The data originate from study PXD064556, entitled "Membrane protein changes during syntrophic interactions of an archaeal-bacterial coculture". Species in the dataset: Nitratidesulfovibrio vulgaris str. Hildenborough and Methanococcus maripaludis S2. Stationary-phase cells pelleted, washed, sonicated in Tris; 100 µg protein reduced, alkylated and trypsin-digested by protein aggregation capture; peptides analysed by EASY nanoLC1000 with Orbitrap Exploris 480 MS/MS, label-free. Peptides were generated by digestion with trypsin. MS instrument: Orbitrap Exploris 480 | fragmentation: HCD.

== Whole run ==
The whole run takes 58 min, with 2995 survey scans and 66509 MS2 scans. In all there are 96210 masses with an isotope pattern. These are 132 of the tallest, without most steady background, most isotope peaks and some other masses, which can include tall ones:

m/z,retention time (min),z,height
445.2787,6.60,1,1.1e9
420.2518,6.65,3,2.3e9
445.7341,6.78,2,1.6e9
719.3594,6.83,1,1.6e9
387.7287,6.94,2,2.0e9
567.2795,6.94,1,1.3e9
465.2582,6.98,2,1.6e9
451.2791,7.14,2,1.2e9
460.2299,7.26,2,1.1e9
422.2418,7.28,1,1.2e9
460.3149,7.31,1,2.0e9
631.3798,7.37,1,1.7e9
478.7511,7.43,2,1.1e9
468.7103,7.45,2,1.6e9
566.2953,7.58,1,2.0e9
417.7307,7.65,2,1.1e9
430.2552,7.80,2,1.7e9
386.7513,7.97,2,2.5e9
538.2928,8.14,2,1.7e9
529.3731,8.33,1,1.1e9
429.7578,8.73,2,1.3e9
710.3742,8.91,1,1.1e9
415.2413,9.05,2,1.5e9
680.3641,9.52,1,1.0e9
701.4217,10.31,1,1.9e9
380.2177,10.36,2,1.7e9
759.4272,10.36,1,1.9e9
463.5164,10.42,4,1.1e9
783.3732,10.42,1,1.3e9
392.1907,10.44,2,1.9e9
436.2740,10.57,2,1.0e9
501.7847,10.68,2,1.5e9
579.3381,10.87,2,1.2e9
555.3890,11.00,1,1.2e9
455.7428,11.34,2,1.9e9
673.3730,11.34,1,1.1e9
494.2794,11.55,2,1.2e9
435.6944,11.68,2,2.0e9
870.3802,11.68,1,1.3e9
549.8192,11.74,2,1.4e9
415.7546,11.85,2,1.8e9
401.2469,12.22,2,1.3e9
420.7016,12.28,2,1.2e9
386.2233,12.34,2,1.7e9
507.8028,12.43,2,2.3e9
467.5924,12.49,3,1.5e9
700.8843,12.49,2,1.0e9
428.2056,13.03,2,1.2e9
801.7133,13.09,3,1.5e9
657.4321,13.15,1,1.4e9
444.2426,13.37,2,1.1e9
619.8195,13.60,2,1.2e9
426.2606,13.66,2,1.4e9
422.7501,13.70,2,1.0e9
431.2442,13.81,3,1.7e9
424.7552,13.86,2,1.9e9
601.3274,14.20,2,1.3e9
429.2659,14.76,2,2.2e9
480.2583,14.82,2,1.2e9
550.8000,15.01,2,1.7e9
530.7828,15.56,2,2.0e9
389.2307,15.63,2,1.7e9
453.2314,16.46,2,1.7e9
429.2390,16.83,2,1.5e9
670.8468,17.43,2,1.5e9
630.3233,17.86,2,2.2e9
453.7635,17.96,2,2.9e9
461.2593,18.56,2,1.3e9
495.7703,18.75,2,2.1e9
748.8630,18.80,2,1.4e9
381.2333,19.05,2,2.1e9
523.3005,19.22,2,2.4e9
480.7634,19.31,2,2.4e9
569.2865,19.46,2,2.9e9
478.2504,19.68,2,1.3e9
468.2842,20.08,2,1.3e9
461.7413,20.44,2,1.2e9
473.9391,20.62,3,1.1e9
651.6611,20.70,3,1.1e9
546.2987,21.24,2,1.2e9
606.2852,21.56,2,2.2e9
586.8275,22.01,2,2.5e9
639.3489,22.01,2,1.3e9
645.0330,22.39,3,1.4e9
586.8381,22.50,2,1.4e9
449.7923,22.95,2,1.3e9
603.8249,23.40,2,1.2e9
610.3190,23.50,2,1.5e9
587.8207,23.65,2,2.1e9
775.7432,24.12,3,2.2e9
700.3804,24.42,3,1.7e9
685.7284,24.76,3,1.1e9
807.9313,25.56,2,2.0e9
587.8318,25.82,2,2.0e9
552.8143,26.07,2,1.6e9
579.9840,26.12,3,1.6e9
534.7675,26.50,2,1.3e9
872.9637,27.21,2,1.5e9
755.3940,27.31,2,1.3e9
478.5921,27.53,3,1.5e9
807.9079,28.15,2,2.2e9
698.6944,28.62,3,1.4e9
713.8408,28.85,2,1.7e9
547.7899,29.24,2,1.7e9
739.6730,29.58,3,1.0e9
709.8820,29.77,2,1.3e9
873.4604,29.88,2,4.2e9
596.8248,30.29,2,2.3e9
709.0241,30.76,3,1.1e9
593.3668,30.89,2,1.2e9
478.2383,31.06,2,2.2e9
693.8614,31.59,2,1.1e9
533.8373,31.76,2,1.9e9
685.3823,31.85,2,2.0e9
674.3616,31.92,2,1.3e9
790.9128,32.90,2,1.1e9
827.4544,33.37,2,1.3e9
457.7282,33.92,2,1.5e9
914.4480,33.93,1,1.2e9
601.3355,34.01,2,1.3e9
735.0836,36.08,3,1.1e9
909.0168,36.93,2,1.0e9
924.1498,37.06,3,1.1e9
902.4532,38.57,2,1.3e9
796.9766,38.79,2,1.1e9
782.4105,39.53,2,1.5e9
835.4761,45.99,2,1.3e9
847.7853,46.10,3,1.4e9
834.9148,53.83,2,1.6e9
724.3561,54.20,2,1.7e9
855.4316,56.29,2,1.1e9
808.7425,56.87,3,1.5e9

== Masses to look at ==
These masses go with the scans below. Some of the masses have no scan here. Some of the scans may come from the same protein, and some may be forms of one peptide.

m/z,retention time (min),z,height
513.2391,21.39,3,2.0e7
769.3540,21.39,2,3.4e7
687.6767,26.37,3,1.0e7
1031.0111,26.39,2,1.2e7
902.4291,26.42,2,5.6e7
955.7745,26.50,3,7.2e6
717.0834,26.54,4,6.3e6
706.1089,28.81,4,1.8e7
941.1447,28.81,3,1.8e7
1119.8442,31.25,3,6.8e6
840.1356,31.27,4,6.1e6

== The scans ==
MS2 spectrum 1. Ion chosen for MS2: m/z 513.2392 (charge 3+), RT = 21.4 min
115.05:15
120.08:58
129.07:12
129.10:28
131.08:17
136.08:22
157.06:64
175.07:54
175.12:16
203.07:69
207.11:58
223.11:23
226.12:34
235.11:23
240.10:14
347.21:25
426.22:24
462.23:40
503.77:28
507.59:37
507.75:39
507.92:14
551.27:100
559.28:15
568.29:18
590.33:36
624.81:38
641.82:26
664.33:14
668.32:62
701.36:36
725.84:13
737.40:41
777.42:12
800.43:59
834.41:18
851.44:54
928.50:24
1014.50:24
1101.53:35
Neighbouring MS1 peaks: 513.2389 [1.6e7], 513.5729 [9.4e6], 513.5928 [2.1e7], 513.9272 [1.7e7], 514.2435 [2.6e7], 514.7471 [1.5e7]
ID: SDSFSYNFKDTAR (confidence 99%)
Source protein: Hemolysin-type calcium-binding repeat protein (DVU_1012, Q72DB7, Nitratidesulfovibrio vulgaris)
Interpreted peaks:
immonium F	120.08
immonium Y	136.08
a2	175.07
y1	175.12
b2	203.07
internal SF-CO	207.11
y4-NH3²⁺	223.11
internal SF	235.11
y3	347.21
y7²⁺	426.22
y4	462.23
y8²⁺	507.75
y9²⁺	551.27
y5	590.33
y10²⁺	624.81
y11²⁺	668.32
y12²⁺	725.84
y6	737.40
y7-NH3	834.41
y7	851.44
y8	1014.50
y9	1101.53

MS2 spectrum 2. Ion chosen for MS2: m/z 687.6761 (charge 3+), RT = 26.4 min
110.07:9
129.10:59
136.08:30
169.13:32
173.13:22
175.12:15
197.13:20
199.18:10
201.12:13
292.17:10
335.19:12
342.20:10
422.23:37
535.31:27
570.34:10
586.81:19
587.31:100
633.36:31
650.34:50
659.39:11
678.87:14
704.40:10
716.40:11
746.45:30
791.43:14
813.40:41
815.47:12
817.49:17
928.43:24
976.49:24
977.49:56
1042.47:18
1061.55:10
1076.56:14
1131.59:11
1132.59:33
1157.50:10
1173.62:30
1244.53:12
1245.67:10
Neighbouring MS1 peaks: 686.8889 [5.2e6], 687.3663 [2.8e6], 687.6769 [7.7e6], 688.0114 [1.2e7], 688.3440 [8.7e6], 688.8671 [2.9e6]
ID: YKVELIASDNDYDISSTK (confidence 99%)
Source protein: Hemolysin-type calcium-binding repeat protein (DVU_1012, Q72DB7, Nitratidesulfovibrio vulgaris)
Interpreted peaks:
y1-H2O	129.10
immonium Y	136.08
b2	292.17
y3	335.19
internal VEL	342.20
y4	422.23
y5	535.31
b5	633.36
y6	650.34
b6	746.45
y7	813.40
b7	817.49
y8	928.43
y9	1042.47
y10	1157.50
y11	1244.53

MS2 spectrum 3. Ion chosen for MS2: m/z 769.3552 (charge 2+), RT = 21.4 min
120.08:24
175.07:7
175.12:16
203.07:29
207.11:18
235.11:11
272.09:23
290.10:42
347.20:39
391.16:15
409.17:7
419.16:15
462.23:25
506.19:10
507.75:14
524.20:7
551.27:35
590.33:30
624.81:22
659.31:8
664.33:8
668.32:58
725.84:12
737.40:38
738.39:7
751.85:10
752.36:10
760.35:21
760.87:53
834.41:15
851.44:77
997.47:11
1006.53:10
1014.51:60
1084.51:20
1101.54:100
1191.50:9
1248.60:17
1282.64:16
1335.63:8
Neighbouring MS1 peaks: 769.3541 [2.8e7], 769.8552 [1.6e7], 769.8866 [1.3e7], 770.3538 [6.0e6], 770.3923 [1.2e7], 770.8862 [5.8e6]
Same neutral mass as scan 1, at another charge and at about the same time. Recurring here: scan 1's y7, y8, y8²⁺, y9, y9²⁺, y10²⁺, y11²⁺ and y12²⁺.
ID: SDSFSYNFKDTAR (confidence 99%)
Source protein: Hemolysin-type calcium-binding repeat protein (DVU_1012, Q72DB7, Nitratidesulfovibrio vulgaris)
Interpreted peaks:
immonium F	120.08
a2	175.07
y1	175.12
b2	203.07
internal SF-CO	207.11
internal SF	235.11
b3-H2O	272.09
b3	290.10
y3	347.20
b4-H2O	419.16
y4	462.23
b5-H2O	506.19
y8²⁺	507.75
b5	524.20
y9²⁺	551.27
y5	590.33
y10²⁺	624.81
y11-H2O²⁺	659.31
y11²⁺	668.32
y12²⁺	725.84
y6	737.40
p-H2O²⁺	760.35
y7-NH3	834.41
y7	851.44
y8	1014.51
y9-NH3	1084.51
y9	1101.54
b10	1191.50
y10	1248.60
y11	1335.63

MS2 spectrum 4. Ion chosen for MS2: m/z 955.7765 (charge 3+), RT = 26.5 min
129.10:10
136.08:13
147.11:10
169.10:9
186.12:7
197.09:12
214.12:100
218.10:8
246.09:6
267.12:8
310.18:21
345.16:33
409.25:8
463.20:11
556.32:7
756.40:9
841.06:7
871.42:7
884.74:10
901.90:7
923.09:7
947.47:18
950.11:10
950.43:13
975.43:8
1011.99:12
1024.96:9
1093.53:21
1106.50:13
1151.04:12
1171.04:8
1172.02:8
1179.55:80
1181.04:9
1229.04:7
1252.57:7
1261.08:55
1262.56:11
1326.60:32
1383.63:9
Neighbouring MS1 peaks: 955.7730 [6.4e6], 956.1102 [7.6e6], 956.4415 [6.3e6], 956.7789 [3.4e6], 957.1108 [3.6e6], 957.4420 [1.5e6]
ID: VNMYGDYEYRPAVGANGHDEAFVYK (confidence 99%)
Source protein: Hemolysin-type calcium-binding repeat protein (DVU_1012, Q72DB7, Nitratidesulfovibrio vulgaris)
Interpreted peaks:
y1-H2O	129.10
immonium Y	136.08
y1	147.11
internal PA	169.10
a2	186.12
b2-NH3	197.09
b2	214.12
internal NM-CO	218.10
internal NM	246.09
y2	310.18
b3	345.16
y3	409.25
y4	556.32
y6	756.40
y22³⁺	841.06
y7	871.42
y23³⁺	884.74
y17²⁺	947.47
p-NH3³⁺	950.11
y18²⁺	1011.99
y19²⁺	1093.53
y20²⁺	1151.04
y21-NH3²⁺	1171.04
y10	1179.55
b22²⁺	1229.04
y22-NH3²⁺	1252.57
y22²⁺	1261.08
y23²⁺	1326.60
y24²⁺	1383.63

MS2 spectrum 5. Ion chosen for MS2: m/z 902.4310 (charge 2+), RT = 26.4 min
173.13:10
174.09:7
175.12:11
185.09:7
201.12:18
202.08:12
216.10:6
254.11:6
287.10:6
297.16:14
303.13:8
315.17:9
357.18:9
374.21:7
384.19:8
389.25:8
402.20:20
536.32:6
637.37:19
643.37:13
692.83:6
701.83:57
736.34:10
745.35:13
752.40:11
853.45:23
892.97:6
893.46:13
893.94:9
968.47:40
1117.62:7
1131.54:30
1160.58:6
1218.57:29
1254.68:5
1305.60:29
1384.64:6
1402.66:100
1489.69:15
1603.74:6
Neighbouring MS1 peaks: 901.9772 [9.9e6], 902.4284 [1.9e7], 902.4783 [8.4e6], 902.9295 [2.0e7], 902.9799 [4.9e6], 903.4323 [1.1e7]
ID: VTNSPSSYDTDTFTIR (confidence 99%)
Source protein: Hemolysin-type calcium-binding repeat protein (DVU_1012, Q72DB7, Nitratidesulfovibrio vulgaris)
Interpreted peaks:
a2	173.13
internal NS-CO	174.09
y1	175.12
internal SP	185.09
b2	201.12
internal NS	202.08
internal TN	216.10
b3-H2O	297.16
internal TNS	303.13
b3	315.17
a4	374.21
b4-H2O	384.19
y3	389.25
b4	402.20
y4	536.32
y5	637.37
y12-H2O²⁺	692.83
y12²⁺	701.83
y13-H2O²⁺	736.34
y13²⁺	745.35
y6	752.40
y7	853.45
y8	968.47
y9	1131.54
y10	1218.57
y11	1305.60
y12-H2O	1384.64
y12	1402.66
y13	1489.69
y14	1603.74
Apparently also in the isolation window: KGDTFHFIVDGKPWR (2+, m/z 901.98): y5 643.37, y9 1117.62, b10 1160.58, y10 1254.68

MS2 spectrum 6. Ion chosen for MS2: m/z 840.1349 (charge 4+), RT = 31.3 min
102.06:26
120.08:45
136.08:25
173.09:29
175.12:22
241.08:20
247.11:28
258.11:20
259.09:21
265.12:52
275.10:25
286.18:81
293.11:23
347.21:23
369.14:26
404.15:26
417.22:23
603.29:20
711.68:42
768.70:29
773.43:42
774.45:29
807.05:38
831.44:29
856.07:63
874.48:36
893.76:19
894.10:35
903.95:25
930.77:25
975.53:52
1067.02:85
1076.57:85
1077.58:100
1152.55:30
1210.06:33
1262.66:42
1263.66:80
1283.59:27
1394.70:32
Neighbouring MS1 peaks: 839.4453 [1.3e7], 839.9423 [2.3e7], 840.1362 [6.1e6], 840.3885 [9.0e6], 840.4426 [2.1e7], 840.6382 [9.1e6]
ID: EYEEQLFDGNPNDIRSDSFSYNFKDTAR (confidence 90%)
Source protein: Hemolysin-type calcium-binding repeat protein (DVU_1012, Q72DB7, Nitratidesulfovibrio vulgaris)
Interpreted peaks:
a1	102.06
immonium F	120.08
immonium Y	136.08
internal TA	173.09
y1	175.12
internal EE-H2O	241.08
internal EQ	258.11
internal EE	259.09
a2	265.12
b2-H2O	275.10
b2	293.11
y3	347.21
b3-H2O	404.15
y7-H2O²⁺	417.22
y18³⁺	711.68
y20³⁺	768.70
y21³⁺	807.05
y22³⁺	856.07
y23³⁺	893.76
y23³⁺ isotope	894.10
y15²⁺	903.95
y18²⁺	1067.02
y20²⁺	1152.55
y21²⁺	1210.06
y22²⁺	1283.59

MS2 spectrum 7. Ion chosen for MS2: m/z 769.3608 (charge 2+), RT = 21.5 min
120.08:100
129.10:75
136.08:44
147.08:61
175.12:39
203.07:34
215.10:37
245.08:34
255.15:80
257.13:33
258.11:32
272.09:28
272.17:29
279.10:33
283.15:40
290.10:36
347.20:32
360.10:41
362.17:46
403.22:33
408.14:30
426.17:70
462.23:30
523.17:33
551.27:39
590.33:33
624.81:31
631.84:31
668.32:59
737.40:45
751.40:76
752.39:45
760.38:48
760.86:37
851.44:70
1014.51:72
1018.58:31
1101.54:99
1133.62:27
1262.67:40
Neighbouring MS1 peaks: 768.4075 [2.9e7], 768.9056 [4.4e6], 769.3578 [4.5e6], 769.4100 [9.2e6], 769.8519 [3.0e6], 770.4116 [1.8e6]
Same precursor as scan 3 and at about the same time. The peaks in common include scan 3's y5, y6, y7, y8, y9, y9²⁺, y10²⁺ and y11²⁺.
ID: SDSFSYNFKDTAR (confidence 90%)
Source protein: Hemolysin-type calcium-binding repeat protein (DVU_1012, Q72DB7, Nitratidesulfovibrio vulgaris)
Interpreted peaks:
immonium F	120.08
immonium Y	136.08
y1	175.12
b2	203.07
b3-H2O	272.09
b3	290.10
y3	347.20
y4	462.23
y9²⁺	551.27
y5	590.33
y10²⁺	624.81
y11²⁺	668.32
y6	737.40
y7	851.44
y8	1014.51
y9	1101.54

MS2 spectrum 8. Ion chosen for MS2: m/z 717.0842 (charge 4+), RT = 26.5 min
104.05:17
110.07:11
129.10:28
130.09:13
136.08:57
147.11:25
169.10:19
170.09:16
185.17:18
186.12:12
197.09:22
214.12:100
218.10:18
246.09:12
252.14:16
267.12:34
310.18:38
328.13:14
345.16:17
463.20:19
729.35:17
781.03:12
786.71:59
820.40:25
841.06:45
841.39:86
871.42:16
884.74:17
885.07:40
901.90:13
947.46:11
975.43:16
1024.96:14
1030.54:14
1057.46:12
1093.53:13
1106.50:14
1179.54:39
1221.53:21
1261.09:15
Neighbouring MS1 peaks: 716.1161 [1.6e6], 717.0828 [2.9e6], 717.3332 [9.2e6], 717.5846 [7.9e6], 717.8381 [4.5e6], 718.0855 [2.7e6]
Same neutral mass as scan 4, in a different charge state and at about the same time. Recurring here: that scan's y2, y7, y10, y17²⁺, y19²⁺, y22²⁺, y22³⁺ and y23³⁺.
ID: VNMYGDYEYRPAVGANGHDEAFVYK (confidence 90%)
Source protein: Hemolysin-type calcium-binding repeat protein (DVU_1012, Q72DB7, Nitratidesulfovibrio vulgaris)
Interpreted peaks:
immonium M	104.05
immonium H	110.07
y1-H2O	129.10
y1-NH3	130.09
immonium Y	136.08
y1	147.11
internal PA	169.10
a2	186.12
b2-NH3	197.09
b2	214.12
internal NM-CO	218.10
internal NM	246.09
y2	310.18
b3-NH3	328.13
b3	345.16
y19³⁺	729.35
y21³⁺	786.71
y22³⁺	841.06
y7	871.42
y23³⁺	884.74
y23³⁺ isotope	885.07
y17²⁺	947.46
y19²⁺	1093.53
y10	1179.54
y22²⁺	1261.09

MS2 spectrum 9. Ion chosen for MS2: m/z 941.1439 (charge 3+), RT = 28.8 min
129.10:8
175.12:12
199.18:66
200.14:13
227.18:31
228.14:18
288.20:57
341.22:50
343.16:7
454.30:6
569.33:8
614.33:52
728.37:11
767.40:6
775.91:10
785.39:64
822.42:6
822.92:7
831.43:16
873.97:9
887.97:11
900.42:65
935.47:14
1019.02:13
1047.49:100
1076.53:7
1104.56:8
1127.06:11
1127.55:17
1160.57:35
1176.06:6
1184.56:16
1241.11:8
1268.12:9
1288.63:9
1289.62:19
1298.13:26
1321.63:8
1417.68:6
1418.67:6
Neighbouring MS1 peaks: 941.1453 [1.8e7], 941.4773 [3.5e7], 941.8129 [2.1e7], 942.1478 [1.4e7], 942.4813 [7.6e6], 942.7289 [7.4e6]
ID: IINLDTGKKEYEEQLFDGNPNDIR (confidence 99%)
Source protein: Hemolysin-type calcium-binding repeat protein (DVU_1012, Q72DB7, Nitratidesulfovibrio vulgaris)
Interpreted peaks:
y1	175.12
a2	199.18
internal IN-CO	200.14
b2	227.18
internal IN	228.14
y2	288.20
b3	341.22
internal NLD	343.16
b4	454.30
b5	569.33
y5	614.33
y6	728.37
b13²⁺	767.40
y7	785.39
b14-H2O²⁺	822.42
b14-NH3²⁺	822.92
b14²⁺	831.43
b15²⁺	887.97
y8	900.42
p-NH3³⁺	935.47
b17²⁺	1019.02
y9	1047.49
y18²⁺	1076.53
b19²⁺	1104.56
y19²⁺	1127.06
y10	1160.57
y20-NH3²⁺	1176.06
y20²⁺	1184.56
y21²⁺	1241.11
y11	1288.63
y22-NH3²⁺	1289.62
y22²⁺	1298.13
y12	1417.68

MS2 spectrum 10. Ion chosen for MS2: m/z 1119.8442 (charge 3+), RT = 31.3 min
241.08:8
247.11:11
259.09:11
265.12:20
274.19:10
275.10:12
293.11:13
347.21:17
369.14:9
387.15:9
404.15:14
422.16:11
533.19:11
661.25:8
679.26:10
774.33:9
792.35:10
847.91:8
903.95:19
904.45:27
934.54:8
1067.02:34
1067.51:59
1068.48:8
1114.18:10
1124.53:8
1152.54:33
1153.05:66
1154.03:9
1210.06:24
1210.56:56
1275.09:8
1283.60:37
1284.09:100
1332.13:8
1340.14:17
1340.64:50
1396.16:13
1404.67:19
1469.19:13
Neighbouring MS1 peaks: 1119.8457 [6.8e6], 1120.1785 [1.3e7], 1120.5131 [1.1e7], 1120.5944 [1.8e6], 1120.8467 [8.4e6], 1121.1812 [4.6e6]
Same neutral mass as scan 6, in a different charge state and at about the same time. The peaks in common include that scan's b2, y3, y15²⁺, y18²⁺, y20²⁺, y21²⁺ and y22²⁺.
ID: EYEEQLFDGNPNDIRSDSFSYNFKDTAR (confidence 90%)
Source protein: Hemolysin-type calcium-binding repeat protein (DVU_1012, Q72DB7, Nitratidesulfovibrio vulgaris)
Interpreted peaks:
a2	265.12
b2-H2O	275.10
b2	293.11
y3	347.21
internal EEQ-H2O	369.14
internal EEQ	387.15
b3-H2O	404.15
b3	422.16
b4-H2O	533.19
b5-H2O	661.25
b5	679.26
b6-H2O	774.33
b6	792.35
y15²⁺	903.95
y15²⁺ isotope	904.45
y18²⁺	1067.02
y20²⁺	1152.54
y20²⁺ isotope	1153.05
y21²⁺	1210.06
y21²⁺ isotope	1210.56
y22-NH3²⁺	1275.09
y22²⁺	1283.60
y22²⁺ isotope	1284.09
y23²⁺	1340.14
y23²⁺ isotope	1340.64

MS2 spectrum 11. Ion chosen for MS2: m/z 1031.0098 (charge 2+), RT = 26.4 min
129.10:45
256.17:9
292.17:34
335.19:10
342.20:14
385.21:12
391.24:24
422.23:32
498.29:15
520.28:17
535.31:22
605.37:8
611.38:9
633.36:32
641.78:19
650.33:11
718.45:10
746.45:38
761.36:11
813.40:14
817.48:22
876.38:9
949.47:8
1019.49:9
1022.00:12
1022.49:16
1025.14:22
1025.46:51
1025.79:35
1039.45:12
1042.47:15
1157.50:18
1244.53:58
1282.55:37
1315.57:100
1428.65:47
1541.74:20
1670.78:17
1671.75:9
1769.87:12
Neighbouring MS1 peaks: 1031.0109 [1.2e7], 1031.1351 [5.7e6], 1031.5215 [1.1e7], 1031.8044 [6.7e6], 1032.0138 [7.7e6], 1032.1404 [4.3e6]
Same neutral mass as scan 2, at another charge and at about the same time. The peaks in common include scan 2's y3, y4, y5, y6, y7, y9, y10 and y11.
ID: YKVELIASDNDYDISSTK (confidence 99%)
Source protein: Hemolysin-type calcium-binding repeat protein (DVU_1012, Q72DB7, Nitratidesulfovibrio vulgaris)
Interpreted peaks:
y1-H2O	129.10
b2	292.17
y3	335.19
internal VEL	342.20
b3	391.24
y4	422.23
b4	520.28
y5	535.31
a5	605.37
b5	633.36
y6	650.33
a6	718.45
b6	746.45
y7	813.40
b7	817.48
y17²⁺	949.47
p-H2O²⁺	1022.00
p-NH3²⁺	1022.49
y9	1042.47
y10	1157.50
y11	1244.53
y12	1315.57
y13	1428.65
y14	1541.74
y15	1670.78
y16	1769.87

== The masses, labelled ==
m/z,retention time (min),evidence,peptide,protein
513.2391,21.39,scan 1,SDSFSYNFKDTAR,Hemolysin-type calcium-binding repeat protein (Q72DB7)
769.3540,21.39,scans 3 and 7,SDSFSYNFKDTAR,Hemolysin-type calcium-binding repeat protein (Q72DB7)
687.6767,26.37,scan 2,YKVELIASDNDYDISSTK,Hemolysin-type calcium-binding repeat protein (Q72DB7)
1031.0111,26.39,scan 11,YKVELIASDNDYDISSTK,Hemolysin-type calcium-binding repeat protein (Q72DB7)
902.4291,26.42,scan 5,VTNSPSSYDTDTFTIR,Hemolysin-type calcium-binding repeat protein (Q72DB7)
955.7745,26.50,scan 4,VNMYGDYEYRPAVGANGHDEAFVYK,Hemolysin-type calcium-binding repeat protein (Q72DB7)
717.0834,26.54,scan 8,VNMYGDYEYRPAVGANGHDEAFVYK,Hemolysin-type calcium-binding repeat protein (Q72DB7)
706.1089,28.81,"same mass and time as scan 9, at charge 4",IINLDTGKKEYEEQLFDGNPNDIR,Hemolysin-type calcium-binding repeat protein (Q72DB7)
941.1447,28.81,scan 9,IINLDTGKKEYEEQLFDGNPNDIR,Hemolysin-type calcium-binding repeat protein (Q72DB7)
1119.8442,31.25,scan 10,EYEEQLFDGNPNDIRSDSFSYNFKDTAR,Hemolysin-type calcium-binding repeat protein (Q72DB7)
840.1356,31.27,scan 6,EYEEQLFDGNPNDIRSDSFSYNFKDTAR,Hemolysin-type calcium-binding repeat protein (Q72DB7)

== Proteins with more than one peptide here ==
- Scans 1, 2, 3, 4, 5, 6, 7, 8, 9, 10 and 11: 6 peptides of Hemolysin-type calcium-binding repeat protein (DVU_1012, Q72DB7, Nitratidesulfovibrio vulgaris). These scans cover residues 2646-2716 and 2780-2804 of its 3038 residues.